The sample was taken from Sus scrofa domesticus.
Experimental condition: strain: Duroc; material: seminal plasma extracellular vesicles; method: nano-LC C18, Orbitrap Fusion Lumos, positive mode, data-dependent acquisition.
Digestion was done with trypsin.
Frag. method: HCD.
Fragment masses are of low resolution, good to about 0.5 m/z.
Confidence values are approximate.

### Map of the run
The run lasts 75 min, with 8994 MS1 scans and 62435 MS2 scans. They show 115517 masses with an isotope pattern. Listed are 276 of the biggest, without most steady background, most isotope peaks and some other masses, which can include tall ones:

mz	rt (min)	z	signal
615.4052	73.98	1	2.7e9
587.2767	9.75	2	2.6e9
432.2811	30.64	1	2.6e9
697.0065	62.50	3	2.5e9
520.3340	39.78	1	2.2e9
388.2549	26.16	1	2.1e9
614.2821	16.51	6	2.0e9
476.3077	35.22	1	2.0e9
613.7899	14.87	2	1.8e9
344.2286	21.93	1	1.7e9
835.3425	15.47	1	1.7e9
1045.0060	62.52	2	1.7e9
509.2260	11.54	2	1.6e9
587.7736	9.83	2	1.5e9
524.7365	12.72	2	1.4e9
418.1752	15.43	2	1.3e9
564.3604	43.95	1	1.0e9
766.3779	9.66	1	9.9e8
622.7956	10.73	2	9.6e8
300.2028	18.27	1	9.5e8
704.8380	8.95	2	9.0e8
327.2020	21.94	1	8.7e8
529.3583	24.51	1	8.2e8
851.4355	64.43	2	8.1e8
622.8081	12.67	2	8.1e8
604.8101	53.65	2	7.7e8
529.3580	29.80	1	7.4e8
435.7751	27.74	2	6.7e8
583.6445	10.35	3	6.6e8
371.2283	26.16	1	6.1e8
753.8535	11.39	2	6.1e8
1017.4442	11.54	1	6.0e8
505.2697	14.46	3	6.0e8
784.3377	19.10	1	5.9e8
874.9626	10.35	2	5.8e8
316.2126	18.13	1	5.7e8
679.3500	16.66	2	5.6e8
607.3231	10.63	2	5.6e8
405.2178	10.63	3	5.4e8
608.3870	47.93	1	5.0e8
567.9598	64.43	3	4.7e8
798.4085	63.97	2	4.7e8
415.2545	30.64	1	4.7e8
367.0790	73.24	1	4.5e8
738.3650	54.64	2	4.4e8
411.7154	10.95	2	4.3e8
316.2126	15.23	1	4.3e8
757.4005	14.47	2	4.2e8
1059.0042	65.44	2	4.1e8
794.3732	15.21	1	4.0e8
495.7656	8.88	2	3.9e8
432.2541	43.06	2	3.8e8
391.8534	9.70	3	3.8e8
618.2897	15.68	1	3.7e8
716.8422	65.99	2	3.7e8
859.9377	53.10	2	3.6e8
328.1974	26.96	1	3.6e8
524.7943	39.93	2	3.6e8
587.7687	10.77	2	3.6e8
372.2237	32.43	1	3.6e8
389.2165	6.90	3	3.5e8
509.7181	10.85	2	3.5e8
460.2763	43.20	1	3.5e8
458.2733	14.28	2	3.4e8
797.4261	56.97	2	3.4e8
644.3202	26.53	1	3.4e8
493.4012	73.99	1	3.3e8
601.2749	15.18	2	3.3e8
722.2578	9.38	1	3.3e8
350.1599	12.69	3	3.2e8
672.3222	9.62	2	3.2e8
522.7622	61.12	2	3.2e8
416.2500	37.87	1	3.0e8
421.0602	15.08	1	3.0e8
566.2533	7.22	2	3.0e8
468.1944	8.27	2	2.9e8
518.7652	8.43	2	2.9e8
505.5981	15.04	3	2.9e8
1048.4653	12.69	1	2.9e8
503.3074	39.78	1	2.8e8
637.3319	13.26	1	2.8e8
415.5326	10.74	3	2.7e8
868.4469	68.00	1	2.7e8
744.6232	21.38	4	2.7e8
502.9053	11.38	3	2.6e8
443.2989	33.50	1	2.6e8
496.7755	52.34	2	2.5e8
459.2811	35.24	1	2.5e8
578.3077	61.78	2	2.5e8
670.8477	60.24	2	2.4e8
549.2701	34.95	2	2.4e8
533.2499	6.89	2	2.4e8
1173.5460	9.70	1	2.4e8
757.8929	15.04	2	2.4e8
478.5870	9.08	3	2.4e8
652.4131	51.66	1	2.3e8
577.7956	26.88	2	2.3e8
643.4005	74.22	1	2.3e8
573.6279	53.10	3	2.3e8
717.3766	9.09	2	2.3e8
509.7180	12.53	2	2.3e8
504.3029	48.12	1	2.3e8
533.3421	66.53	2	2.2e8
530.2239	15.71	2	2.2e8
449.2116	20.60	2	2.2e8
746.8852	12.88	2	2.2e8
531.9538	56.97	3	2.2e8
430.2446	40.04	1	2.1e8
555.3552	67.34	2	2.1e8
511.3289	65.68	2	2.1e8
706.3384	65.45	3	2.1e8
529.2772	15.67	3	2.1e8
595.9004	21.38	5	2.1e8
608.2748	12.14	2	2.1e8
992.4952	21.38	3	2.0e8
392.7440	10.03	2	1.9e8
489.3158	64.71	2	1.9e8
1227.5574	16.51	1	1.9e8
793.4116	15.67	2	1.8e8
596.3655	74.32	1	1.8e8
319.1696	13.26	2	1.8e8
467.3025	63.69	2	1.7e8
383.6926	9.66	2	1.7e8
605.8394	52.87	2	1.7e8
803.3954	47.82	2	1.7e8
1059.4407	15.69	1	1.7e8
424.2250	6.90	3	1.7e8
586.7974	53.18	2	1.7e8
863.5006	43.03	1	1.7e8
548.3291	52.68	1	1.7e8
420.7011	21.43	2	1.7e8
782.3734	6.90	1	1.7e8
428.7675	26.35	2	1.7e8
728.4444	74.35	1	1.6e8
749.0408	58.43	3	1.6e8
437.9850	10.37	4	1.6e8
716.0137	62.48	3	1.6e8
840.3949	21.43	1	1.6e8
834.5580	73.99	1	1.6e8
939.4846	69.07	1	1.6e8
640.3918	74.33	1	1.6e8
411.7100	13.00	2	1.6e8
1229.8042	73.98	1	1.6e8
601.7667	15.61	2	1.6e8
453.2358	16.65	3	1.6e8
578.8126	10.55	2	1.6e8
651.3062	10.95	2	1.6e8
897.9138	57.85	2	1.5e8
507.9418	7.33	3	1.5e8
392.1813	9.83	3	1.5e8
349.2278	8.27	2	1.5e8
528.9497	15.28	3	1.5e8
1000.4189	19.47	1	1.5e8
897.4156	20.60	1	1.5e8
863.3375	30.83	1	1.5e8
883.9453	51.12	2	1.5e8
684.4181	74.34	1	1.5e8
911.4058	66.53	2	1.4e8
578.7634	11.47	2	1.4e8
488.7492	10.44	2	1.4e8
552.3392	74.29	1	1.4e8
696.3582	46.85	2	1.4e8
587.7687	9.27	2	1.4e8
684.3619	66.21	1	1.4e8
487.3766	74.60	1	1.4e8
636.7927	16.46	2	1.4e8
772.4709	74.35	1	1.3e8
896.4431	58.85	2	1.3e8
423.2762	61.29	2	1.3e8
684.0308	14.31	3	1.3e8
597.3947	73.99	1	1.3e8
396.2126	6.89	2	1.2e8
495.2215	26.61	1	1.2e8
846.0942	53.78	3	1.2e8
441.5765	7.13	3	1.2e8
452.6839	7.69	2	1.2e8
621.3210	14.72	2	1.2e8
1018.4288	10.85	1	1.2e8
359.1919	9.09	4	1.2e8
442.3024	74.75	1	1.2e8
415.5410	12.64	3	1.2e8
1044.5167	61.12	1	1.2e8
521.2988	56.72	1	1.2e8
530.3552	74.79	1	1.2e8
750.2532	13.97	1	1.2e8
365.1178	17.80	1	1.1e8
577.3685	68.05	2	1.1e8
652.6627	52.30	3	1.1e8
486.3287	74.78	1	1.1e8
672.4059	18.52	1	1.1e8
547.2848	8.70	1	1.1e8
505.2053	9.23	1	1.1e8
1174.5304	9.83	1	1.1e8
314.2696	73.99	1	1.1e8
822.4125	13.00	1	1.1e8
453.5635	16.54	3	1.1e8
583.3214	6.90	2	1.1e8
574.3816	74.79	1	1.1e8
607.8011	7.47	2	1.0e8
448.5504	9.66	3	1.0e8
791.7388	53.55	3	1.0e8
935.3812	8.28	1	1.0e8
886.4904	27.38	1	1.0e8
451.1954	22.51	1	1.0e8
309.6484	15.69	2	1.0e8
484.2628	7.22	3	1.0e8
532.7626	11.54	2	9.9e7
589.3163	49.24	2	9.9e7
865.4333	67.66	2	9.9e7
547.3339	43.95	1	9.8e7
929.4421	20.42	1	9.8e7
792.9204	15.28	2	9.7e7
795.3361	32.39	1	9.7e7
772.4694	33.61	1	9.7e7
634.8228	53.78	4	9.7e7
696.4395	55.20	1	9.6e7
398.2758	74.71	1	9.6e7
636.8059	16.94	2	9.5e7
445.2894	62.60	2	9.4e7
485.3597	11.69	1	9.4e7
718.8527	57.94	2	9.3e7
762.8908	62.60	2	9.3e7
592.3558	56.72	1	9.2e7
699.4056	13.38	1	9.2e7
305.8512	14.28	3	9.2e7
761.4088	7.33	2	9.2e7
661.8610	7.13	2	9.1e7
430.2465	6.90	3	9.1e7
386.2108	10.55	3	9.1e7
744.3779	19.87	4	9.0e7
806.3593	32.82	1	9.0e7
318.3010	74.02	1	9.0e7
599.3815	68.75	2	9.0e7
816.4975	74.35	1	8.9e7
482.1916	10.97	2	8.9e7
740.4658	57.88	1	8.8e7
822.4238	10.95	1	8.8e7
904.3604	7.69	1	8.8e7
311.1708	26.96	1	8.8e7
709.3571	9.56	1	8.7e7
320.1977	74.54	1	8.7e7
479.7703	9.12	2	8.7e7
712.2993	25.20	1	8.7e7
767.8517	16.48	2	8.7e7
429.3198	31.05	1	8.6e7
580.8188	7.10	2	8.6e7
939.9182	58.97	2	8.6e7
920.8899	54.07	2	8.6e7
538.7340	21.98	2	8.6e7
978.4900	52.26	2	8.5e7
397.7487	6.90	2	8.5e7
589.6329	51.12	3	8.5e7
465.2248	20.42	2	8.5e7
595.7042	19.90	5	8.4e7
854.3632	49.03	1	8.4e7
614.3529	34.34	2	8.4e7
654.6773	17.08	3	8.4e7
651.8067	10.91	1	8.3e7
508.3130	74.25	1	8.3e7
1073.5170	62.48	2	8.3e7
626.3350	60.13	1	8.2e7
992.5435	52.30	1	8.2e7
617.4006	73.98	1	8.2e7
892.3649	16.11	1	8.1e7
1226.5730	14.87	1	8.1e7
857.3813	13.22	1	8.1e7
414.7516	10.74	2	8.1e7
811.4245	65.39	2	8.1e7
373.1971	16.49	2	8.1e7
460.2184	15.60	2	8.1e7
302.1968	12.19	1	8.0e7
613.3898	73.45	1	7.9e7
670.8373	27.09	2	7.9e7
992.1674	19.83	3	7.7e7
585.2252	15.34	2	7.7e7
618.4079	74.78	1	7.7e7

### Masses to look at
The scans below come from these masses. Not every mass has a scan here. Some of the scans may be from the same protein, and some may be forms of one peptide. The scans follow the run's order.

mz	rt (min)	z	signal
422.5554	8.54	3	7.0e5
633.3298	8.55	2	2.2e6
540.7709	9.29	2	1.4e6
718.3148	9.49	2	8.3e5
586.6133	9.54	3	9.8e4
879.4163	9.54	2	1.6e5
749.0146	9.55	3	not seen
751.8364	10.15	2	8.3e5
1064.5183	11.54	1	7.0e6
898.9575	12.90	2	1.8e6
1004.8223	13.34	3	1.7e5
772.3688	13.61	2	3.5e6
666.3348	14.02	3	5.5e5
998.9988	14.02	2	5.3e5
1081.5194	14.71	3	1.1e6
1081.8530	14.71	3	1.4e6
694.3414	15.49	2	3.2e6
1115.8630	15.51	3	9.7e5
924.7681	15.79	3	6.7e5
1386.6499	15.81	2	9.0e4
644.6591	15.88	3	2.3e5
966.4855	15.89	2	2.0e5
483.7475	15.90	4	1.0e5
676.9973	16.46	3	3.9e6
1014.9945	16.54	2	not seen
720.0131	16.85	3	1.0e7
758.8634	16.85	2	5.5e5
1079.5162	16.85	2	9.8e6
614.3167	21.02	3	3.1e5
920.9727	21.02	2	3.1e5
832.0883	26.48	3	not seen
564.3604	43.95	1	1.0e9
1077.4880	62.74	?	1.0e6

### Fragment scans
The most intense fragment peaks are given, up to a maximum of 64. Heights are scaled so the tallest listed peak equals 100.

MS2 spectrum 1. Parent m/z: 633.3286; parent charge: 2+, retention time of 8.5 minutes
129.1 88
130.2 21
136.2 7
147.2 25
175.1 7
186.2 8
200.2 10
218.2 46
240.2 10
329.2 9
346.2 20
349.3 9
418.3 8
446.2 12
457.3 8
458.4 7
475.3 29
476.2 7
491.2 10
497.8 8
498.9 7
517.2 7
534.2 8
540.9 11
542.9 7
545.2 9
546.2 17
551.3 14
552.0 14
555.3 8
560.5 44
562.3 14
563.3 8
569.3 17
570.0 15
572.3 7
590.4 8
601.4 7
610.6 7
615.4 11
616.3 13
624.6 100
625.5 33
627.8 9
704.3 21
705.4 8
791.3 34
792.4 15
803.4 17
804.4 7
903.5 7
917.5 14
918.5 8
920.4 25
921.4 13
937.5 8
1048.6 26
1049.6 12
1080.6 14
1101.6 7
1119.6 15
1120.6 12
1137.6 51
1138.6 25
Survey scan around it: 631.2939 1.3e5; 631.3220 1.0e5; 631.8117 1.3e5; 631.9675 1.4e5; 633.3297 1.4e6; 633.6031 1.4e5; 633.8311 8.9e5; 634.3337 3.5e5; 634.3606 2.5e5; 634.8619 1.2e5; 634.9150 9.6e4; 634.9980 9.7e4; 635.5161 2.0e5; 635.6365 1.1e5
ID: KGYNVNDEKAK, firm, 99%
Protein: Brain abundant membrane attached signal protein 1 (BASP1, A0A4X1TM42)
Peak annotations:
m/z 129.1: y1-H2O
m/z 136.2: immonium Y
m/z 147.2: y1
m/z 186.2: b2
m/z 200.2: y2-H2O
m/z 218.2: y2
m/z 329.2: y3-NH3
m/z 346.2: y3
m/z 349.3: b3
m/z 446.2: b4-NH3
m/z 457.3: y4-H2O
m/z 475.3: y4
m/z 476.2: y4 isotope
m/z 540.9: y9++
m/z 545.2: b5-NH3
m/z 560.5: b10++ or y10-H2O++
m/z 562.3: b5
m/z 569.3: y10++
m/z 572.3: y5-H2O
m/z 590.4: y5
m/z 624.6: parent-H2O++
m/z 704.3: y6
m/z 705.4: y6 isotope
m/z 791.3: b7
m/z 792.4: b7 isotope
m/z 803.4: y7
m/z 804.4: y7 isotope
m/z 903.5: b8-NH3
m/z 917.5: y8
m/z 918.5: y8 isotope
m/z 920.4: b8
m/z 921.4: b8 isotope
m/z 1048.6: b9
m/z 1049.6: b9 isotope
m/z 1080.6: y9
m/z 1101.6: b10-H2O
m/z 1119.6: b10
m/z 1120.6: b10 isotope
m/z 1137.6: y10
m/z 1138.6: y10 isotope

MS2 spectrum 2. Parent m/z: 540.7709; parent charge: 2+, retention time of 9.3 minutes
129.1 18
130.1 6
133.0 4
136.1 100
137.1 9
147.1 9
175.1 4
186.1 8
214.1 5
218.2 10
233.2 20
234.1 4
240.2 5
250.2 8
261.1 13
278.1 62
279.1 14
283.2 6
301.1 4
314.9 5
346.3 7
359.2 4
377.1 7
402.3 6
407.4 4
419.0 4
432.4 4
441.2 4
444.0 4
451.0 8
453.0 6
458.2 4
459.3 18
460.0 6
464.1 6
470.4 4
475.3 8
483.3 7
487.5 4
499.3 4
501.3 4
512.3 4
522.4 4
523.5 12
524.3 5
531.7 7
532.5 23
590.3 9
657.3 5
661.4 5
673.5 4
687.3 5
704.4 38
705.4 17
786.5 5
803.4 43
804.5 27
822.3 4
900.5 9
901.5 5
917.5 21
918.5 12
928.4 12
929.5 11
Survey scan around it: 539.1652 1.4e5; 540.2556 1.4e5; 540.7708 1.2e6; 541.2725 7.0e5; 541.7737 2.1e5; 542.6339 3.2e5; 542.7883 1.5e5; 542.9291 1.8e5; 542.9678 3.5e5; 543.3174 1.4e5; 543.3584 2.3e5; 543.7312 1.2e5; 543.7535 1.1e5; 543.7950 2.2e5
Against scan 1, the neutral mass is about 185.12 Da lighter. Recurring here: that scan's y1, y2, y3, y4, y5, y6, y7 and y8.
ID: YNVNDEKAK, firm, 99%
Protein: Brain abundant membrane attached signal protein 1 (BASP1, A0A4X1TM42)
Peak annotations:
m/z 129.1: y1-H2O
m/z 147.1: y1
m/z 218.2: y2
m/z 250.2: a2
m/z 261.1: b2-NH3
m/z 278.1: b2
m/z 346.3: y3
m/z 359.2: b3-H2O
m/z 402.3: y7++
m/z 475.3: y4
m/z 590.3: y5
m/z 687.3: y6-NH3
m/z 704.4: y6
m/z 705.4: y6 isotope
m/z 786.5: y7-NH3
m/z 803.4: y7
m/z 804.5: y7 isotope
m/z 900.5: y8-NH3
m/z 901.5: y8-NH3 isotope
m/z 917.5: y8
m/z 918.5: y8 isotope

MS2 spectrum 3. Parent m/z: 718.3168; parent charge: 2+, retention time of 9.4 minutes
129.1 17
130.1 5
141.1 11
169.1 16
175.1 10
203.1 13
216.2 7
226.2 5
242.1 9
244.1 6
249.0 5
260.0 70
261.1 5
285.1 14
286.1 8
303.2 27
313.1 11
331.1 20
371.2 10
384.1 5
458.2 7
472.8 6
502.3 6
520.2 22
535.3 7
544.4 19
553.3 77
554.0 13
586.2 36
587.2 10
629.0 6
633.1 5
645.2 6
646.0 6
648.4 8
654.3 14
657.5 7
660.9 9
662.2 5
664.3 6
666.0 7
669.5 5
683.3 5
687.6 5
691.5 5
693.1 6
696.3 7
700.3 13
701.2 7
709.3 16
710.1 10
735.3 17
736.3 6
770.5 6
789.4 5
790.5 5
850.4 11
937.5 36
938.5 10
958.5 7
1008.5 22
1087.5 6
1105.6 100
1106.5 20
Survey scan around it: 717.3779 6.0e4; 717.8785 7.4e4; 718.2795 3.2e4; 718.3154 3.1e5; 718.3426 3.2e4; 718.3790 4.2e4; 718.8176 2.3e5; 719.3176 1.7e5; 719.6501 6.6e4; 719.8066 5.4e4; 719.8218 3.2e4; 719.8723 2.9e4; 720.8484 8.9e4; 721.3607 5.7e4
ID: SDGAPASDSKPSSTE, firm, 99%
Protein: Brain abundant membrane attached signal protein 1 (BASP1, A0A4X1TM42)
Peak annotations:
m/z 175.1: a2
m/z 203.1: b2
m/z 242.1: b3-H2O
m/z 249.0: y2
m/z 260.0: b3
m/z 303.2: a4
m/z 313.1: b4-H2O
m/z 331.1: b4
m/z 502.3: y5-H2O
m/z 520.2: y5
m/z 544.4: y11-H2O++
m/z 553.3: y11++
m/z 586.2: b7
m/z 587.2: b7 isotope
m/z 648.4: y6
m/z 683.3: b8-H2O
m/z 709.3: parent-H2O++
m/z 735.3: y7
m/z 736.3: y7 isotope
m/z 850.4: y8
m/z 937.5: y9
m/z 938.5: y9 isotope
m/z 1008.5: y10
m/z 1087.5: y11-H2O
m/z 1105.6: y11
m/z 1106.5: y11 isotope

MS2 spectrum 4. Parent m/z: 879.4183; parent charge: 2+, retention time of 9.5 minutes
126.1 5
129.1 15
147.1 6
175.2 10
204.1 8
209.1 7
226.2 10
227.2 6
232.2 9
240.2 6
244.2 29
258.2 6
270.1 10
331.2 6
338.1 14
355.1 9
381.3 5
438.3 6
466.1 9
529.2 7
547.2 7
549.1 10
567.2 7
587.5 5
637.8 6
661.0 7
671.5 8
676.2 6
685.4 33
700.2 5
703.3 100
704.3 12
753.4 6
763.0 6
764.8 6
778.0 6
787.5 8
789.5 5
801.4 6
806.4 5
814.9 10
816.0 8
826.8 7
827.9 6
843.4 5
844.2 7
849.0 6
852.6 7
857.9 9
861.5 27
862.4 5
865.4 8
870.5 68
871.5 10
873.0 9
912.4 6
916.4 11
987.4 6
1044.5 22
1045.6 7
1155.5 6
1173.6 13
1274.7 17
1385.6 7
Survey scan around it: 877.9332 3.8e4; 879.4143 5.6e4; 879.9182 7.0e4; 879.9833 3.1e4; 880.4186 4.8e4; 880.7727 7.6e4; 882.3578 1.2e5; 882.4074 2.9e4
ID: EPEQTEGAEGKQETPK, firm, 99%
Protein: Brain abundant membrane attached signal protein 1 (BASP1, A0A4X1TM42)
Peak annotations:
m/z 129.1: y1-H2O
m/z 147.1: y1
m/z 209.1: b2-H2O
m/z 226.2: y2-H2O
m/z 244.2: y2
m/z 338.1: b3-H2O
m/z 466.1: b4-H2O
m/z 567.2: b5-H2O
m/z 587.5: y11++
m/z 637.8: y12++
m/z 753.4: b7-H2O
m/z 787.5: y7
m/z 814.9: y15++
m/z 870.5: parent-H2O++
m/z 916.4: y8
m/z 987.4: y9
m/z 1044.5: y10
m/z 1045.6: y10 isotope
m/z 1155.5: y11-H2O
m/z 1173.6: y11
m/z 1274.7: y12

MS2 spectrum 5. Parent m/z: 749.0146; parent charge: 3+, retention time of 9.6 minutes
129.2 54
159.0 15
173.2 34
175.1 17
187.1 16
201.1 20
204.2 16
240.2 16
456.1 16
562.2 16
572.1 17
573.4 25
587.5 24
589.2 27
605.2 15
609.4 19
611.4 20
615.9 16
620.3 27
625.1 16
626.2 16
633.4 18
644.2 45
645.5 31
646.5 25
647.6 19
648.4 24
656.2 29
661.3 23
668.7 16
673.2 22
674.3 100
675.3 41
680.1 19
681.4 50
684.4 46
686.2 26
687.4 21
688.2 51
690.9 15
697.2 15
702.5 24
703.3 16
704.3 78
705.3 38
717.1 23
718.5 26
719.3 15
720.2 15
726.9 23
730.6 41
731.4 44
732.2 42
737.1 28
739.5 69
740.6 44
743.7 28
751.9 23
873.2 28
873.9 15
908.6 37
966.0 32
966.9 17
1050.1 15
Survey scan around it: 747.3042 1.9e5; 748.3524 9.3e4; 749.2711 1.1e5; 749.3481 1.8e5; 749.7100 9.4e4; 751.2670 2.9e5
ID: DAQDAGGKPDDKEGEKDAEAAK, good, 90%
Protein: Brain abundant membrane attached signal protein 1 (BASP1, A0A4X1TM42)
Peak annotations:
m/z 129.2: y1-H2O
m/z 187.1: b2
m/z 201.1: y2-NH3
m/z 751.9: y14++
m/z 873.2: y17++
m/z 908.6: y18++
m/z 966.0: y19++
m/z 1050.1: b21++

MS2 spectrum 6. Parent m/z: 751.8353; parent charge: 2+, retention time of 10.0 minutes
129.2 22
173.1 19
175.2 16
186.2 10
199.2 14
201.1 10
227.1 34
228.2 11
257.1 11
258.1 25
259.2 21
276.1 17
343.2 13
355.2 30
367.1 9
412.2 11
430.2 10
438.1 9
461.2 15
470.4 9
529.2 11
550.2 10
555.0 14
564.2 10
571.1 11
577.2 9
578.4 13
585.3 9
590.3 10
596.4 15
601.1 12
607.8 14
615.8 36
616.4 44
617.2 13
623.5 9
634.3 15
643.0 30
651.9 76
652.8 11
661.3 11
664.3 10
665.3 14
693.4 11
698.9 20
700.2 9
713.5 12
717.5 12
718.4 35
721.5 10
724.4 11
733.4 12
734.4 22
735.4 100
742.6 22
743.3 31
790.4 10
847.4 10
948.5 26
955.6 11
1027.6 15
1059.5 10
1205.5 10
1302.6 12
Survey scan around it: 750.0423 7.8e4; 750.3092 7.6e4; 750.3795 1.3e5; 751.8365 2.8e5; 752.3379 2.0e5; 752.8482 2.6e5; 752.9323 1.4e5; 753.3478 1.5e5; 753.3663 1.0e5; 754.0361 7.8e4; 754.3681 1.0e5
ID: AEPEQTEGAEGKQE, firm, 99%
Protein: Brain abundant membrane attached signal protein 1 (BASP1, A0A4X1TM42)
Peak annotations:
m/z 173.1: a2
m/z 201.1: b2
m/z 258.1: y2-H2O
m/z 276.1: y2
m/z 461.2: y4
m/z 555.0: b5
m/z 590.3: y5
m/z 651.9: y12++
m/z 661.3: y6
m/z 718.4: y7
m/z 847.4: y8
m/z 948.5: y9
m/z 1059.5: y10-NH3
m/z 1205.5: y11
m/z 1302.6: y12

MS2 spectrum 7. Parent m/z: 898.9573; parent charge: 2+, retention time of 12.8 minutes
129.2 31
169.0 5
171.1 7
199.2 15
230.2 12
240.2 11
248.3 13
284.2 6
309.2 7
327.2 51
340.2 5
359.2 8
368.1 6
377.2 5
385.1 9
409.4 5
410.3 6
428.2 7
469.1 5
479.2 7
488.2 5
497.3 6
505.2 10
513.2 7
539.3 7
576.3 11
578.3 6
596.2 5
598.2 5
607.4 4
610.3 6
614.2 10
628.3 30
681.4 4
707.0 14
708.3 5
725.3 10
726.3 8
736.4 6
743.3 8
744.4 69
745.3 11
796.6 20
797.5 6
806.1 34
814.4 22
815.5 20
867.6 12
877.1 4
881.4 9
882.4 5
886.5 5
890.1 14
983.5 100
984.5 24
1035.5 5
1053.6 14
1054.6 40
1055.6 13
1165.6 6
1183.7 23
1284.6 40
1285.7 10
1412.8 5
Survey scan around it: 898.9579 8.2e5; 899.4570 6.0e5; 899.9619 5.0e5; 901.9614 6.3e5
ID: GEPTKTEAPAAPAAQETK, firm, 99%
Protein: Brain abundant membrane attached signal protein 1 (BASP1, A0A4X1TM42)
Peak annotations:
m/z 129.2: y1-H2O
m/z 169.0: b2-H2O
m/z 230.2: y2-H2O
m/z 248.3: y2
m/z 284.2: b3
m/z 359.2: y3-H2O
m/z 377.2: y3
m/z 385.1: b4
m/z 488.2: y4-NH3
m/z 505.2: y4
m/z 513.2: b5
m/z 576.3: y5
m/z 614.2: b6
m/z 707.0: y14++
m/z 725.3: b7-H2O
m/z 743.3: b7
m/z 744.4: y7
m/z 745.3: y7 isotope
m/z 796.6: b8-H2O
m/z 806.1: y16++
m/z 814.4: b8
m/z 815.5: y8
m/z 886.5: y9
m/z 890.1: parent-H2O++
m/z 983.5: y10
m/z 984.5: y10 isotope
m/z 1035.5: b11-H2O
m/z 1053.6: b11
m/z 1054.6: y11
m/z 1055.6: y11 isotope
m/z 1165.6: y12-H2O
m/z 1183.7: y12
m/z 1284.6: y13
m/z 1285.7: y13 isotope
m/z 1412.8: y14

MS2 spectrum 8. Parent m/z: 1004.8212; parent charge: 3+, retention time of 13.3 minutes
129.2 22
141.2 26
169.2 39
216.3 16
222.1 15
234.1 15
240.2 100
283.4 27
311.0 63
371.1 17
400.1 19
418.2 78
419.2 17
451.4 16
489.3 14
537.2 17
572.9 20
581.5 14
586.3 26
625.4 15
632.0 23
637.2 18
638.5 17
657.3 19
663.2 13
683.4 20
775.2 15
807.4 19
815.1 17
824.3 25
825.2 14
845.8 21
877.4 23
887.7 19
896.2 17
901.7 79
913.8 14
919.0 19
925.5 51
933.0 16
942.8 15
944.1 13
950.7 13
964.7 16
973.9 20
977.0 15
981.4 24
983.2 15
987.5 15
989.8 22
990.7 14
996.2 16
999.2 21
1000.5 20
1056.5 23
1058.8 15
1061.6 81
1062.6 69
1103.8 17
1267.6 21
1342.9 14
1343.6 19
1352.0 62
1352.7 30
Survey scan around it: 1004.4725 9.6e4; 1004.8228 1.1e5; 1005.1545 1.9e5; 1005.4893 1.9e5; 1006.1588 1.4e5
ID: APAAPAAQETKSDGAPASDSKPSSTEAAPSSK, good, 90%
Protein: Brain abundant membrane attached signal protein 1 (BASP1, A0A4X1TM42)
Peak annotations:
m/z 129.2: y1-H2O
m/z 141.2: a2
m/z 169.2: b2
m/z 222.1: b3-H2O
m/z 234.1: y2
m/z 240.2: b3
m/z 311.0: b4
m/z 418.2: y4
m/z 419.2: y4 isotope
m/z 489.3: y5
m/z 807.4: b9
m/z 845.8: y26+++
m/z 877.4: y9
m/z 901.7: y28+++
m/z 925.5: y29+++
m/z 981.4: y31+++
m/z 1061.6: y11
m/z 1103.8: y23++
m/z 1267.6: y26++ or a14
m/z 1352.0: y28++

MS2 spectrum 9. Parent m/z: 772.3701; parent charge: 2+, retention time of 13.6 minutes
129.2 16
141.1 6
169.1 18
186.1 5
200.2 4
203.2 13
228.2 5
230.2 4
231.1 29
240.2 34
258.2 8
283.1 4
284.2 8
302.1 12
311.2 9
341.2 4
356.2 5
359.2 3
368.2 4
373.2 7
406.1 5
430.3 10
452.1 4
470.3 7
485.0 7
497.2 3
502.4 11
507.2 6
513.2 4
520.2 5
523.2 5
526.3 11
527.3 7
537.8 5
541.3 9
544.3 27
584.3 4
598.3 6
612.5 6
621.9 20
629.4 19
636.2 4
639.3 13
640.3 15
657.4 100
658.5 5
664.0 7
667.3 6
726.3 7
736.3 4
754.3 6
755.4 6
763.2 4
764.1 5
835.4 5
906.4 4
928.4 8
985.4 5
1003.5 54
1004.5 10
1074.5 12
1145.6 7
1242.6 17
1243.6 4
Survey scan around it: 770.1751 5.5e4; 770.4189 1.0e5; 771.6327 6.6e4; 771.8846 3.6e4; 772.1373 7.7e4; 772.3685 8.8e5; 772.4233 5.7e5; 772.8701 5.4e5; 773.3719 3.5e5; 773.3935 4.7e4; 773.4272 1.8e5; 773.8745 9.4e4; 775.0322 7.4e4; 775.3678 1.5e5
ID: TEAPAAPAAQETKSDG, firm, 99%
Protein: Brain abundant membrane attached signal protein 1 (BASP1, A0A4X1TM42)
Peak annotations:
m/z 203.2: a2
m/z 231.1: b2
m/z 284.2: b3-H2O
m/z 302.1: b3
m/z 406.1: y4
m/z 452.1: b5-H2O
m/z 470.3: b5
m/z 502.4: y10++
m/z 507.2: y5
m/z 513.2: a6
m/z 523.2: b6-H2O
m/z 537.8: y11++
m/z 541.3: b6
m/z 621.9: y13++
m/z 636.2: y6
m/z 657.4: y14++
m/z 835.4: y8
m/z 906.4: y9
m/z 985.4: y10-H2O
m/z 1003.5: y10
m/z 1004.5: y10 isotope
m/z 1074.5: y11
m/z 1145.6: y12
m/z 1242.6: y13
m/z 1243.6: y13 isotope

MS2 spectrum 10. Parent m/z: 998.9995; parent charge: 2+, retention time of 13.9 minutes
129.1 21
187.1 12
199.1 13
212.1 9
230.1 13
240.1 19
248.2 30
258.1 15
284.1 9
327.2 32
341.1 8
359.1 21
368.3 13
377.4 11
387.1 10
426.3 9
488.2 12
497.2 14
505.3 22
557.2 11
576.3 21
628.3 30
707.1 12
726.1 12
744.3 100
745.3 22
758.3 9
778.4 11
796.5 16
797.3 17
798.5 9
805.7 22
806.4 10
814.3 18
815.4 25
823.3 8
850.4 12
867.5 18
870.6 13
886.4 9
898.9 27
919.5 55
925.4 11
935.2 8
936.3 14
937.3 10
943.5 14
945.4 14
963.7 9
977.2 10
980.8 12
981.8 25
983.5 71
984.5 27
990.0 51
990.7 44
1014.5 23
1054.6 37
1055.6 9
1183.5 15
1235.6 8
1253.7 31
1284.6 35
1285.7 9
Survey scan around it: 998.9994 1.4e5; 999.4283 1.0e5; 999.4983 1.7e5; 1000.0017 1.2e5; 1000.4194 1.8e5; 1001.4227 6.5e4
Against scan 7, the neutral mass is about 200.08 Da heavier. The peaks in common include that scan's y7, y8, y9, y10, y11, y12, y13 and y14++. Shifted by that mass: that scan's b6 to 814.3 (b8 here), b7 to 943.5 (b9 here), b8 to 1014.5 (b10 here), b11 to 1253.7 (b13 here).
ID: EAGEPTKTEAPAAPAAQETK, firm, 99%
Protein: Brain abundant membrane attached signal protein 1 (BASP1, A0A4X1TM42)
Peak annotations:
m/z 129.1: y1-H2O
m/z 230.1: a3 or y2-H2O
m/z 240.1: b3-H2O
m/z 248.2: y2
m/z 258.1: b3
m/z 359.1: a4
m/z 387.1: b4
m/z 488.2: y4-NH3
m/z 505.3: y4
m/z 557.2: a6
m/z 576.3: y5
m/z 707.1: y14++
m/z 744.3: y7
m/z 745.3: y7 isotope
m/z 796.5: b8-H2O
m/z 797.3: b8-NH3 or y8-H2O
m/z 814.3: b8
m/z 815.4: y8
m/z 870.6: y17++
m/z 886.4: y9
m/z 925.4: b9-H2O
m/z 943.5: b9
m/z 983.5: y10
m/z 984.5: y10 isotope
m/z 990.0: parent-H2O++
m/z 1014.5: b10
m/z 1054.6: y11
m/z 1055.6: y11 isotope
m/z 1183.5: y12
m/z 1235.6: b13-H2O
m/z 1253.7: b13
m/z 1284.6: y13
m/z 1285.7: y13 isotope

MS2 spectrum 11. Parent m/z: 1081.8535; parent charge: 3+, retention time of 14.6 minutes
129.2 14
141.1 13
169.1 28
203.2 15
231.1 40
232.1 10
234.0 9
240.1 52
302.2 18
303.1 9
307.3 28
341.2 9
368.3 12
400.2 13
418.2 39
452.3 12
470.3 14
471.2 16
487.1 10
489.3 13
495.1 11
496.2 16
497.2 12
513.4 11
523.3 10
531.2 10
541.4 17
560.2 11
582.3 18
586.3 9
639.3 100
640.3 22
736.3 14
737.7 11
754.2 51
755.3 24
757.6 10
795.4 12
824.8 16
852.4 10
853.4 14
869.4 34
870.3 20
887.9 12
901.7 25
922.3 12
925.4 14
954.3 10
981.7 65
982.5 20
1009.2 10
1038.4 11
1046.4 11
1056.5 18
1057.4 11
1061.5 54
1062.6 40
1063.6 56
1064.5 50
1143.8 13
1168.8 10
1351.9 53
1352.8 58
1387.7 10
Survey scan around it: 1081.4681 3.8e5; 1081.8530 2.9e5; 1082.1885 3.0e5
ID: TEAPAAPAAQETKSDGAPASDSKPSSTEAAPSSK with an M+1 precursor, good, 90%
Protein: Brain abundant membrane attached signal protein 1 (BASP1, A0A4X1TM42)
Peak annotations:
m/z 129.2: y1-H2O
m/z 203.2: a2
m/z 231.1: b2
m/z 302.2: b3
m/z 400.2: y4-H2O
m/z 418.2: y4
m/z 452.3: b5-H2O
m/z 470.3: b5
m/z 489.3: y5
m/z 523.3: b6-H2O
m/z 531.2: y11++
m/z 541.4: b6
m/z 560.2: y6
m/z 639.3: y13++
m/z 736.3: y23+++
m/z 852.4: b27+++
m/z 869.4: y27+++
m/z 887.9: y19++
m/z 901.7: y28+++
m/z 925.4: y29+++
m/z 1061.5: y11
m/z 1062.6: y11 isotope
m/z 1351.9: y28++

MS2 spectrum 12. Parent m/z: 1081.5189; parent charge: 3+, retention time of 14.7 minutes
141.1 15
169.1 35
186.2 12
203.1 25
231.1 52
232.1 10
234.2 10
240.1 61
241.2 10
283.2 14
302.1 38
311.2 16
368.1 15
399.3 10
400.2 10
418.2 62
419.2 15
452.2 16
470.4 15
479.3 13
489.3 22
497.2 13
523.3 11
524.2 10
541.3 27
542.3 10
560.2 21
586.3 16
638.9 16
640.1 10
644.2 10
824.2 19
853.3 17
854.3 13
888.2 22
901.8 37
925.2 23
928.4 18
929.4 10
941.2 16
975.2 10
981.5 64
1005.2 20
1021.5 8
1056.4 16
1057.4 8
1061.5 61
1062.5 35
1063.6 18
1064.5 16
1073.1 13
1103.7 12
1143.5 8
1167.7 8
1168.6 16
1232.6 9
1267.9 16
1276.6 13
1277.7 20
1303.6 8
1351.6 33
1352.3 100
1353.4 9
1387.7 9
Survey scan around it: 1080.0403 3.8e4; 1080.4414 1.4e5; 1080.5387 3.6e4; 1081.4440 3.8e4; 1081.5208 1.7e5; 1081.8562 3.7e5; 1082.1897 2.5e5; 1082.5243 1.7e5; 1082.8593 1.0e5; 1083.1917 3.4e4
Compared with scan 8, the neutral mass is about 230.09 Da heavier. The peaks in common include that scan's y4, y5, y11, y23++, y28++, y28+++, y29+++ and y31+++. Moved by the same mass: that scan's b2 to 399.3 (b4 here), b3 to 470.4 (b5 here), b4 to 541.3 (b6 here).
ID: TEAPAAPAAQETKSDGAPASDSKPSSTEAAPSSK, firm, 99%
Protein: Brain abundant membrane attached signal protein 1 (BASP1, A0A4X1TM42)
Peak annotations:
m/z 203.1: a2
m/z 231.1: b2
m/z 234.2: y2
m/z 302.1: b3
m/z 399.3: b4
m/z 418.2: y4
m/z 419.2: y4 isotope
m/z 452.2: b5-H2O
m/z 470.4: b5
m/z 489.3: y5
m/z 523.3: b6-H2O
m/z 541.3: b6
m/z 560.2: y6
m/z 638.9: y13++
m/z 824.2: y17++
m/z 888.2: y19++
m/z 901.8: y28+++
m/z 925.2: y29+++
m/z 981.5: y31+++
m/z 1061.5: y11
m/z 1062.5: y11 isotope
m/z 1103.7: y23++
m/z 1267.9: y26++
m/z 1276.6: y13
m/z 1277.7: b27++
m/z 1303.6: y27++
m/z 1351.6: y28++

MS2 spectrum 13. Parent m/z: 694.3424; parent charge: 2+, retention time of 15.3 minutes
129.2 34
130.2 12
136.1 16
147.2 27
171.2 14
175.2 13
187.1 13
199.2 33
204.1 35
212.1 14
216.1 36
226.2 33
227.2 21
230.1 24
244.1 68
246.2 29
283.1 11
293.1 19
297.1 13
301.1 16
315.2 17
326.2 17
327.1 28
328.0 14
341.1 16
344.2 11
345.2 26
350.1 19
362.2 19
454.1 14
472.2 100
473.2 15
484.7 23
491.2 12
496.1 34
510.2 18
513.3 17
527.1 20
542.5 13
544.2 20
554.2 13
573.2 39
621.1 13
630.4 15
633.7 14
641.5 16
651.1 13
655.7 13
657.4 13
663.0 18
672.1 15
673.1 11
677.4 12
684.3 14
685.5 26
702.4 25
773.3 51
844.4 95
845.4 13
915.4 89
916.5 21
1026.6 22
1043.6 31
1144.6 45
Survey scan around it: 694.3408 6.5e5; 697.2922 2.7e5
ID: NETQAAAETPEVK, firm, 99%
Protein: Brain abundant membrane attached signal protein 1 (BASP1, A0A4X1TM42)
Peak annotations:
m/z 129.2: y1-H2O
m/z 147.2: y1
m/z 216.1: a2
m/z 226.2: b2-H2O
m/z 244.1: b2
m/z 246.2: y2
m/z 327.1: b3-H2O
m/z 345.2: b3
m/z 472.2: y4
m/z 527.1: b5-NH3
m/z 544.2: b5
m/z 573.2: y5
m/z 685.5: parent-H2O++
m/z 702.4: y6
m/z 773.3: y7
m/z 844.4: y8
m/z 845.4: y8 isotope
m/z 915.4: y9
m/z 1026.6: y10-NH3
m/z 1043.6: y10
m/z 1144.6: y11

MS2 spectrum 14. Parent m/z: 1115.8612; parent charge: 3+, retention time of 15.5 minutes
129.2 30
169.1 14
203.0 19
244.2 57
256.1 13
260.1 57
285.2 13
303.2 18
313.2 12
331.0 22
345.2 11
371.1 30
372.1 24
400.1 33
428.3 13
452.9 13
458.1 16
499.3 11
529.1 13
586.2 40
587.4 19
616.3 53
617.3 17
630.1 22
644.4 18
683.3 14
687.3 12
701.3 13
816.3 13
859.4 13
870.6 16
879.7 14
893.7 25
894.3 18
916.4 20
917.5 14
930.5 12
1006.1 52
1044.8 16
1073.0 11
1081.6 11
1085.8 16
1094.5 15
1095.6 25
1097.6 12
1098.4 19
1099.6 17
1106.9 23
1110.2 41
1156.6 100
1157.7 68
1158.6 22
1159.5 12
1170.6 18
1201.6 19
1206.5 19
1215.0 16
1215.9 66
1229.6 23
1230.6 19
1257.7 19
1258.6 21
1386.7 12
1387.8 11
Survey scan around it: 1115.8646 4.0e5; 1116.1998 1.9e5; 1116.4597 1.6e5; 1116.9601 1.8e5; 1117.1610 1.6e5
ID: SDGAPASDSKPSSTEAAPSSKETPAATEAPSSTPK with an M+1 precursor, firm, 99%
Protein: Brain abundant membrane attached signal protein 1 (BASP1, A0A4X1TM42)
Peak annotations:
m/z 203.0: b2
m/z 244.2: y2
m/z 260.1: b3 or y5++
m/z 331.0: b4
m/z 345.2: y3
m/z 400.1: a5
m/z 428.3: b5
m/z 499.3: b6
m/z 586.2: b7
m/z 587.4: b7 isotope
m/z 616.3: y6
m/z 617.3: y6 isotope
m/z 683.3: b8-H2O
m/z 687.3: y7
m/z 701.3: b8
m/z 816.3: y8
m/z 893.7: y18++
m/z 916.4: b10
m/z 1044.8: b22++
m/z 1156.6: y12
m/z 1157.7: y12 isotope
m/z 1215.0: y25++ or b26++
m/z 1257.7: y13
m/z 1386.7: y14
m/z 1387.8: y14 isotope

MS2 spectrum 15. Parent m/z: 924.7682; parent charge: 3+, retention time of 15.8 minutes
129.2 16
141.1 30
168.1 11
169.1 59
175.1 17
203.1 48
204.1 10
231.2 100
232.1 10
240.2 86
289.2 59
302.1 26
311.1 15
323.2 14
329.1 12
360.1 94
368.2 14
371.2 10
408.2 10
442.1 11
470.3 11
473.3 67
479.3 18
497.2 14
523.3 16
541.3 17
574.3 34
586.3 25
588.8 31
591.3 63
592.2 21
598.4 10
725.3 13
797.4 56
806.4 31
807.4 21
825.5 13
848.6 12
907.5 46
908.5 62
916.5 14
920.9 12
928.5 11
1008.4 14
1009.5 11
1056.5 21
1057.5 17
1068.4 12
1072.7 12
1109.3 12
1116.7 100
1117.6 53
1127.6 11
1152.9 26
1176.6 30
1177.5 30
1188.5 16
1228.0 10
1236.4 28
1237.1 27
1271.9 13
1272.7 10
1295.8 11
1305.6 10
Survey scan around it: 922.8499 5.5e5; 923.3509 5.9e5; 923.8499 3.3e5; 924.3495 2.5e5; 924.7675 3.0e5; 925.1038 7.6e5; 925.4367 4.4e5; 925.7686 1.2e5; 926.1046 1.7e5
Relative to scan 12, the neutral mass is about 470.25 Da lighter. Shared peaks include that scan's b2, b3, b5 and b6. Moved by the same mass, divided by the ion's charge: that scan's y11 to 591.3 (y6 here), y13 to 806.4 (y8 here), y17++ to 588.8 (y12++ here), y27++ to 1068.4 (y22++ here), y28++ to 1116.7 (y23++ here).
ID: TEAPAAPAAQETKSDGAPASDSKPSSTEA, good, 90%
Protein: Brain abundant membrane attached signal protein 1 (BASP1, A0A4X1TM42)
Peak annotations:
m/z 203.1: a2
m/z 231.2: b2
m/z 302.1: b3
m/z 360.1: y7++
m/z 371.2: a4
m/z 470.3: b5
m/z 523.3: b6-H2O
m/z 541.3: b6
m/z 588.8: y12++
m/z 591.3: y6
m/z 592.2: y6 isotope
m/z 806.4: y8
m/z 807.4: y8 isotope
m/z 908.5: b10
m/z 1008.4: y10
m/z 1068.4: y22++
m/z 1116.7: y23++
m/z 1176.6: y12
m/z 1236.4: y26++
m/z 1271.9: y27++

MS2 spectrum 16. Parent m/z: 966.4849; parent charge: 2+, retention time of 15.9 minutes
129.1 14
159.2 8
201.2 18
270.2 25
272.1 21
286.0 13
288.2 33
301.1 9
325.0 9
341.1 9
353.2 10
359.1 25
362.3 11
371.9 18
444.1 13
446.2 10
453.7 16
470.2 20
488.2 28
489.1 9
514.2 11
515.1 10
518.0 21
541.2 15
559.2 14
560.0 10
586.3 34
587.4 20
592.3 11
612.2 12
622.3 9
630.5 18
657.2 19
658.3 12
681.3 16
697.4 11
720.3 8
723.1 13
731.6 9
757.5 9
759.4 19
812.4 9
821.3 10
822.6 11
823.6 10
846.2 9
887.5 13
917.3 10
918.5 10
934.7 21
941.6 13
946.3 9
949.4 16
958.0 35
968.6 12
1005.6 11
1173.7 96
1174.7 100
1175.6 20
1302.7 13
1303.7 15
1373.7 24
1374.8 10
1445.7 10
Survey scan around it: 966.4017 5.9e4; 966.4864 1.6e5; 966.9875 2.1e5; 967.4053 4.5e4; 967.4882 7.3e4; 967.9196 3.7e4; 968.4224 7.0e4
ID: ASEAEAAEPAALTKDDKSK, firm, 99%
Protein: Brain abundant membrane attached signal protein 1 (BASP1, A0A4X1TM42)
Peak annotations:
m/z 129.1: y1-H2O
m/z 159.2: b2
m/z 270.2: b3-H2O
m/z 288.2: b3
m/z 341.1: b4-H2O
m/z 359.1: b4
m/z 362.3: y3
m/z 470.2: b5-H2O
m/z 488.2: b5
m/z 489.1: b5 isotope
m/z 541.2: b6-H2O
m/z 559.2: b6
m/z 592.3: y5
m/z 612.2: b7-H2O
m/z 630.5: b7
m/z 720.3: y6
m/z 723.1: y14++
m/z 759.4: b8
m/z 821.3: y7
m/z 887.5: y17++
m/z 934.7: y8
m/z 1005.6: y9
m/z 1173.7: y11
m/z 1302.7: y12
m/z 1373.7: y13
m/z 1374.8: y13 isotope

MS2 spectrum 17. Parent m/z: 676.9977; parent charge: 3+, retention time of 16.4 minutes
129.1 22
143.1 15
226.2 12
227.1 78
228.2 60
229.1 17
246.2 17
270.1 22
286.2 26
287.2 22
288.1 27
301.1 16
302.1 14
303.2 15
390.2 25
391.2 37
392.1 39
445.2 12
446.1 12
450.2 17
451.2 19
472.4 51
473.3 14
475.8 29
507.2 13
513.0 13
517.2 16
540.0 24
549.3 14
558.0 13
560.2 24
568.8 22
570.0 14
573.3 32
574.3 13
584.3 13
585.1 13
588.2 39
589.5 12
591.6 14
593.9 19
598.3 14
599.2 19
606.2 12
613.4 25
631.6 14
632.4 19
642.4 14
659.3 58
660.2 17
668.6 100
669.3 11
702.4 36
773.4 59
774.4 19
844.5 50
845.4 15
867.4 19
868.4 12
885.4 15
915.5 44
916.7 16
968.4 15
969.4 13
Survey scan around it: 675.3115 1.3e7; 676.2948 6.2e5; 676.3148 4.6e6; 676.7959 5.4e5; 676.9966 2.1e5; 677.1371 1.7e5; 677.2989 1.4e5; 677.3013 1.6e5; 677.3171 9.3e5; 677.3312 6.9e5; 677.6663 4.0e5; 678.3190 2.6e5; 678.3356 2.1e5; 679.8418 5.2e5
Against scan 13, the neutral mass is about 641.30 Da heavier. Shared peaks include that scan's y2, y4, y5, y6, y7, y8 and y9. Moved by the same mass: scan 13's b2 to 885.4 (b8 here).
ID: EGTPKENETQAAAETPEVK, firm, 99%
Protein: Brain abundant membrane attached signal protein 1 (BASP1, A0A4X1TM42)
Peak annotations:
m/z 129.1: y1-H2O
m/z 246.2: y2
m/z 270.1: b3-H2O
m/z 288.1: b3
m/z 472.4: y4
m/z 473.3: y4 isotope
m/z 558.0: b10++
m/z 573.3: y5
m/z 574.3: y5 isotope
m/z 584.3: b11-H2O++
m/z 642.4: b6
m/z 702.4: y6
m/z 773.4: y7
m/z 774.4: y7 isotope
m/z 844.5: y8
m/z 845.4: y8 isotope
m/z 867.4: b8-H2O
m/z 885.4: b8
m/z 915.5: y9
m/z 968.4: b9-H2O

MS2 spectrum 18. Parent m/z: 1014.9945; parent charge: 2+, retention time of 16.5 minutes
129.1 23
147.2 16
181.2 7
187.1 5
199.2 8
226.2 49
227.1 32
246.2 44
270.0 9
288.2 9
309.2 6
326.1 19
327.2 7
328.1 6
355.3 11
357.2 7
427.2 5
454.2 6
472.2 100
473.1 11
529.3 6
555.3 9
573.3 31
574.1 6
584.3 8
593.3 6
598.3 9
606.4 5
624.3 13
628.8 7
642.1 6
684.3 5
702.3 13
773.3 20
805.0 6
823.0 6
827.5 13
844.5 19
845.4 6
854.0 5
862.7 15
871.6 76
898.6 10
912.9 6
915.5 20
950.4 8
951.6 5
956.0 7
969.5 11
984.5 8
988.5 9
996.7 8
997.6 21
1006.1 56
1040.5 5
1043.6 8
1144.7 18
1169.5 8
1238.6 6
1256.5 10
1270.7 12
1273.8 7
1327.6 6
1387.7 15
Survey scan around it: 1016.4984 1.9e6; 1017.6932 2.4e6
The same neutral mass as scan 17, in a different charge state and at about the same time. Shared peaks include scan 17's b3, y2, y4, y5, y6, y7, y8 and y9.
ID: EGTPKENETQAAAETPEVK, firm, 99%
Protein: Brain abundant membrane attached signal protein 1 (BASP1, A0A4X1TM42)
Peak annotations:
m/z 129.1: y1-H2O
m/z 147.2: y1
m/z 187.1: b2
m/z 246.2: y2
m/z 270.0: b3-H2O
m/z 288.2: b3
m/z 454.2: y4-H2O
m/z 472.2: y4
m/z 473.1: y4 isotope
m/z 555.3: y5-H2O
m/z 573.3: y5
m/z 593.3: b11++
m/z 624.3: b6-H2O
m/z 684.3: y6-H2O
m/z 702.3: y6
m/z 773.3: y7
m/z 823.0: y15++
m/z 827.5: y8-NH3
m/z 844.5: y8
m/z 845.4: y8 isotope
m/z 871.6: y16++
m/z 912.9: y17-H2O++
m/z 915.5: y9
m/z 950.4: y18++
m/z 969.5: b9-NH3
m/z 1006.1: parent-H2O++
m/z 1043.6: y10
m/z 1144.7: y11
m/z 1238.6: b12-H2O
m/z 1256.5: b12
m/z 1273.8: y12
m/z 1327.6: b13
m/z 1387.7: y13

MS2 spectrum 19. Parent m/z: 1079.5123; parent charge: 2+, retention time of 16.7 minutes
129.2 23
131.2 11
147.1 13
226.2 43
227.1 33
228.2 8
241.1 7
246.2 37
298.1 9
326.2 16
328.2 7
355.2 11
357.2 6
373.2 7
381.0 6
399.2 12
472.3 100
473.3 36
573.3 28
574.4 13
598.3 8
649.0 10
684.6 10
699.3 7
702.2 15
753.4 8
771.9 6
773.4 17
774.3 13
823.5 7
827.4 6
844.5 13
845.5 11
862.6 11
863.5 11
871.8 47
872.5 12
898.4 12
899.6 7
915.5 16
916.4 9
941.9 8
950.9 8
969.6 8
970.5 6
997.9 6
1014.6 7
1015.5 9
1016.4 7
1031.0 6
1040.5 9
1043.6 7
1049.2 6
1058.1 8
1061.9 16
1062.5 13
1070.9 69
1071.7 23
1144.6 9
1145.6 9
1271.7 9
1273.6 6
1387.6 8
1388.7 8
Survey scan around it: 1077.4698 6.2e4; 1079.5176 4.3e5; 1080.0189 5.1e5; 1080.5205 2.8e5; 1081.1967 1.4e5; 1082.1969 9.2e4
Relative to scan 18, this peptide measures about 129.04 Da heavier. Shared peaks include that scan's y7, y8, y9, y10, y11, y12, y13 and y16++.
ID: EEGTPKENETQAAAETPEVK, firm, 99%
Protein: Brain abundant membrane attached signal protein 1 (BASP1, A0A4X1TM42)
Peak annotations:
m/z 129.2: y1-H2O
m/z 147.1: y1
m/z 241.1: b2-H2O
m/z 246.2: y2
m/z 298.1: b3-H2O
m/z 357.2: y3-H2O
m/z 399.2: b4-H2O
m/z 472.3: y4
m/z 473.3: y4 isotope
m/z 573.3: y5
m/z 574.4: y5 isotope
m/z 702.2: y6
m/z 753.4: b7-H2O
m/z 773.4: y7
m/z 827.4: y8-NH3
m/z 844.5: y8
m/z 862.6: y16-H2O++
m/z 871.8: y16++
m/z 898.4: y9-NH3
m/z 915.5: y9
m/z 916.4: y9 isotope
m/z 1014.6: b9
m/z 1015.5: y19++
m/z 1043.6: y10
m/z 1070.9: parent-H2O++
m/z 1144.6: y11
m/z 1273.6: y12
m/z 1387.6: y13

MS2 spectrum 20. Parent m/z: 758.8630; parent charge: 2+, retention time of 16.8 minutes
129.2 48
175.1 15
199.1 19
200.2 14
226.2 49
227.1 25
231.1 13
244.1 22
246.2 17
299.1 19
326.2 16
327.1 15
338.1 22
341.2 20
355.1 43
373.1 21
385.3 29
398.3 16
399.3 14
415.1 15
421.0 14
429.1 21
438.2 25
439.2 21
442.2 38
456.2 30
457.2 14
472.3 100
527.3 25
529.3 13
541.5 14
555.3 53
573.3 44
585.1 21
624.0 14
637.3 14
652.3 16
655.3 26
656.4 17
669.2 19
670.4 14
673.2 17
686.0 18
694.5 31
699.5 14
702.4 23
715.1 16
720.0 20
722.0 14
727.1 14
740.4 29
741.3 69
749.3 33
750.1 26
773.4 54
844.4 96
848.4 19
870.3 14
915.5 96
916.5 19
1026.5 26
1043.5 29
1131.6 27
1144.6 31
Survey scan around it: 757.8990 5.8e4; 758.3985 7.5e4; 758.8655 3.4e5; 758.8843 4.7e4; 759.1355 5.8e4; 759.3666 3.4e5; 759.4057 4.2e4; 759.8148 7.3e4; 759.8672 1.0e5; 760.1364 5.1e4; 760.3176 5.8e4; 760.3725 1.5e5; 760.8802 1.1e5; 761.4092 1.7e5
Relative to scan 13, the neutral mass is about 129.04 Da heavier. Recurring here: that scan's y4, y5, y6, y7, y8, y9, y10 and y11. Moved by the same mass: scan 13's b2 to 373.1 (b3 here), b5 to 673.2 (b6 here).
ID: ENETQAAAETPEVK, firm, 99%
Protein: Brain abundant membrane attached signal protein 1 (BASP1, A0A4X1TM42)
Peak annotations:
m/z 226.2: b2-H2O
m/z 244.1: b2
m/z 246.2: y2
m/z 355.1: b3-H2O
m/z 373.1: b3
m/z 456.2: b4-H2O
m/z 472.3: y4
m/z 555.3: y5-H2O
m/z 573.3: y5
m/z 637.3: y12++
m/z 655.3: b6-H2O
m/z 673.2: b6
m/z 694.5: y13++
m/z 702.4: y6
m/z 750.1: parent-H2O++
m/z 773.4: y7
m/z 844.4: y8
m/z 915.5: y9
m/z 916.5: y9 isotope
m/z 1026.5: y10-NH3
m/z 1043.5: y10
m/z 1144.6: y11

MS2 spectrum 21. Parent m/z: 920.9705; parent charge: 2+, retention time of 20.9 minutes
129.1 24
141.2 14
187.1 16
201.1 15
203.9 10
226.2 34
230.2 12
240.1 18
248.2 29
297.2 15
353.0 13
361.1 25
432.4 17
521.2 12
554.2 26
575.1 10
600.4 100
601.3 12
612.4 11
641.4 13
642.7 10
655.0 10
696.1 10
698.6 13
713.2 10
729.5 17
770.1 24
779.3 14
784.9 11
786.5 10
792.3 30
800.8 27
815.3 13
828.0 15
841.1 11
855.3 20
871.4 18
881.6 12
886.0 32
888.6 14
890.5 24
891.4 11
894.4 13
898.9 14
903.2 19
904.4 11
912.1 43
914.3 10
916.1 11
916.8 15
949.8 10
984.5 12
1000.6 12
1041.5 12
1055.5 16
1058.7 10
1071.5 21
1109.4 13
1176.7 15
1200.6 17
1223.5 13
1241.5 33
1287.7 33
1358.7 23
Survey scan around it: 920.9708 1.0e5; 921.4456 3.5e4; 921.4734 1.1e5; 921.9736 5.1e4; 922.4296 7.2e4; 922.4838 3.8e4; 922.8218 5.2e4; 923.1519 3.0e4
ID: GEAPKASEAEAAEPAALTK, firm, 99%
Protein: Brain abundant membrane attached signal protein 1 (BASP1, A0A4X1TM42)
Peak annotations:
m/z 129.1: y1-H2O
m/z 187.1: b2
m/z 230.2: a3 or y2-H2O
m/z 240.1: b3-H2O
m/z 248.2: y2
m/z 361.1: y3
m/z 432.4: y4
m/z 554.2: b6
m/z 600.4: y6
m/z 601.3: y6 isotope
m/z 641.4: b7
m/z 729.5: y7
m/z 770.1: b8
m/z 828.0: y17++
m/z 871.4: y9
m/z 912.1: parent-H2O++
m/z 1000.6: y10
m/z 1041.5: b11
m/z 1071.5: y11
m/z 1200.6: y12
m/z 1223.5: b13-H2O
m/z 1241.5: b13
m/z 1287.7: y13
m/z 1358.7: y14

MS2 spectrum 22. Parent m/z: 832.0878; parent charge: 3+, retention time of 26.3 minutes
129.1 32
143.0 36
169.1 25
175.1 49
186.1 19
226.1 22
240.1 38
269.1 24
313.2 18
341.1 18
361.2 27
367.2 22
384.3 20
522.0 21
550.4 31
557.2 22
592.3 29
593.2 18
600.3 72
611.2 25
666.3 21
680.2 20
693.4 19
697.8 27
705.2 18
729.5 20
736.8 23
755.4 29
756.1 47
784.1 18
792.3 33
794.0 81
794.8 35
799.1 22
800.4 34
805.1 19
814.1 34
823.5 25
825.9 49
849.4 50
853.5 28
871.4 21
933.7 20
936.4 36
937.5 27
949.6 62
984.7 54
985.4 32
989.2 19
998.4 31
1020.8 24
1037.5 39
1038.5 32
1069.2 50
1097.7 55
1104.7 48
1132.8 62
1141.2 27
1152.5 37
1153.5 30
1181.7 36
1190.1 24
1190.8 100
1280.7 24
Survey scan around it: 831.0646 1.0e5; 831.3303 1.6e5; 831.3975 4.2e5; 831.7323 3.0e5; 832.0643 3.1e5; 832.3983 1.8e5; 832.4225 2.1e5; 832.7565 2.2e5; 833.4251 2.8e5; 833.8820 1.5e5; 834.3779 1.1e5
Against scan 21, the neutral mass is about 653.32 Da heavier. Recurring here: that scan's y3, y6, y7 and y9.
ID: AAASGPAAGGEAPKASEAEAAEPAALTK, firm, 99%
Protein: Brain abundant membrane attached signal protein 1 (BASP1, A0A4X1TM42)
Peak annotations:
m/z 129.1: y1-H2O
m/z 143.0: b2
m/z 186.1: a3
m/z 361.2: y3
m/z 600.3: y6
m/z 680.2: y14++
m/z 693.4: b10-H2O
m/z 729.5: y7
m/z 792.3: y16++
m/z 800.4: y8
m/z 853.5: y9-H2O
m/z 871.4: y9
m/z 949.6: y20++
m/z 984.7: y21++
m/z 1020.8: y22++
m/z 1069.2: y23++
m/z 1097.7: y24++
m/z 1141.2: y25++

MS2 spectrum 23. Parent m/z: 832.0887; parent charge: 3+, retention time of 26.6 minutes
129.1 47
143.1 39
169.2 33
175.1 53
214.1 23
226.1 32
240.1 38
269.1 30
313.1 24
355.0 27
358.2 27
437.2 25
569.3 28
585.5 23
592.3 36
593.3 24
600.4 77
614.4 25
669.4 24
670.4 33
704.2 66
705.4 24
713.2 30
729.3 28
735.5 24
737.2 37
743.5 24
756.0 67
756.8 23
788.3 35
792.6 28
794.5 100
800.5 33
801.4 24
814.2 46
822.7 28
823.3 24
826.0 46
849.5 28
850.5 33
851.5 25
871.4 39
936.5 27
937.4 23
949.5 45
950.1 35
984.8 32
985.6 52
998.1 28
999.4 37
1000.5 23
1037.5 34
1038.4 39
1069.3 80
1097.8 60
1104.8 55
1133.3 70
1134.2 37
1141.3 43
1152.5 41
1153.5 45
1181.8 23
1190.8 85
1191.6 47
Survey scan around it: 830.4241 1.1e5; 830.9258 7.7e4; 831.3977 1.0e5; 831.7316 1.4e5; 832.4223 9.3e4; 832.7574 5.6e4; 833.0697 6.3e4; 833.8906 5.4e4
The same precursor as scan 22 and at about the same time. Recurring here: that scan's y7, y8, y9, y16++, y20++, y23++, y24++ and y25++.
ID: AAASGPAAGGEAPKASEAEAAEPAALTK, firm, 99%
Protein: Brain abundant membrane attached signal protein 1 (BASP1, A0A4X1TM42)
Peak annotations:
m/z 129.1: y1-H2O
m/z 143.1: b2
m/z 214.1: b3
m/z 358.2: b5
m/z 437.2: b6-H2O
m/z 569.3: b14++ or a8
m/z 600.4: y6
m/z 614.4: y19+++
m/z 713.2: y23+++
m/z 729.3: y7
m/z 792.6: y16++
m/z 800.5: y8
m/z 871.4: y9
m/z 949.5: y20++
m/z 1069.3: y23++
m/z 1097.8: y24++
m/z 1141.3: y25++

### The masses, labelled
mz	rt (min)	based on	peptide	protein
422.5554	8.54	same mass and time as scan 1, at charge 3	KGYNVNDEKAK	BASP1
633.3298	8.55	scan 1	KGYNVNDEKAK	BASP1
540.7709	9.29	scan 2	YNVNDEKAK	BASP1
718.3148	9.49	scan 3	SDGAPASDSKPSSTE	BASP1
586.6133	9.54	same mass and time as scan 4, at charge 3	EPEQTEGAEGKQETPK	BASP1
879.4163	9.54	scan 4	EPEQTEGAEGKQETPK	BASP1
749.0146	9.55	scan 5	DAQDAGGKPDDKEGEKDAEAAK	BASP1
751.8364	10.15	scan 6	AEPEQTEGAEGKQE	BASP1
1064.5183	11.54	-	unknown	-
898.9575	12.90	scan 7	GEPTKTEAPAAPAAQETK	BASP1
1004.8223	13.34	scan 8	APAAPAAQETKSDGAPASDSKPSSTEAAPSSK	BASP1
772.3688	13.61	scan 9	TEAPAAPAAQETKSDG	BASP1
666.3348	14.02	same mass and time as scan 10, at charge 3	EAGEPTKTEAPAAPAAQETK	BASP1
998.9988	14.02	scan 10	EAGEPTKTEAPAAPAAQETK	BASP1
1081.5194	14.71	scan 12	TEAPAAPAAQETKSDGAPASDSKPSSTEAAPSSK	BASP1
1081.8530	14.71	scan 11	TEAPAAPAAQETKSDGAPASDSKPSSTEAAPSSK with an M+1 precursor	BASP1
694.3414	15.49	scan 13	NETQAAAETPEVK	BASP1
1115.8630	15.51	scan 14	SDGAPASDSKPSSTEAAPSSKETPAATEAPSSTPK with an M+1 precursor	BASP1
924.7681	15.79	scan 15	TEAPAAPAAQETKSDGAPASDSKPSSTEA	BASP1
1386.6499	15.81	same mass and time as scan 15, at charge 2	TEAPAAPAAQETKSDGAPASDSKPSSTEA	BASP1
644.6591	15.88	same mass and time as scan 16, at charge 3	ASEAEAAEPAALTKDDKSK	BASP1
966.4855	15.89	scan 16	ASEAEAAEPAALTKDDKSK	BASP1
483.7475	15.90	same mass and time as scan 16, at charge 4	ASEAEAAEPAALTKDDKSK	BASP1
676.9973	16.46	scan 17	EGTPKENETQAAAETPEVK	BASP1
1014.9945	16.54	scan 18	EGTPKENETQAAAETPEVK	BASP1
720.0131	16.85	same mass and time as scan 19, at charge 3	EEGTPKENETQAAAETPEVK	BASP1
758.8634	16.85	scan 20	ENETQAAAETPEVK	BASP1
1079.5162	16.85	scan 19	EEGTPKENETQAAAETPEVK	BASP1
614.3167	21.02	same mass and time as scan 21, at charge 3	GEAPKASEAEAAEPAALTK	BASP1
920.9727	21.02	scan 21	GEAPKASEAEAAEPAALTK	BASP1
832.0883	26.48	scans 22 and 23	AAASGPAAGGEAPKASEAEAAEPAALTK	BASP1
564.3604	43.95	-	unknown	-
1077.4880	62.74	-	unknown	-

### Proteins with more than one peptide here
- Scans 1, 2, 3, 4, 5, 6, 7, 8, 9, 10, 11, 12, 13, 14, 15, 16, 17, 18, 19, 20, 21, 22 and 23: 20 peptides of Brain abundant membrane attached signal protein 1 (BASP1, A0A4X1TM42). These scans cover residues 10-20, 33-52, 62-83, 89-105 and 112-199 of its 228 residues.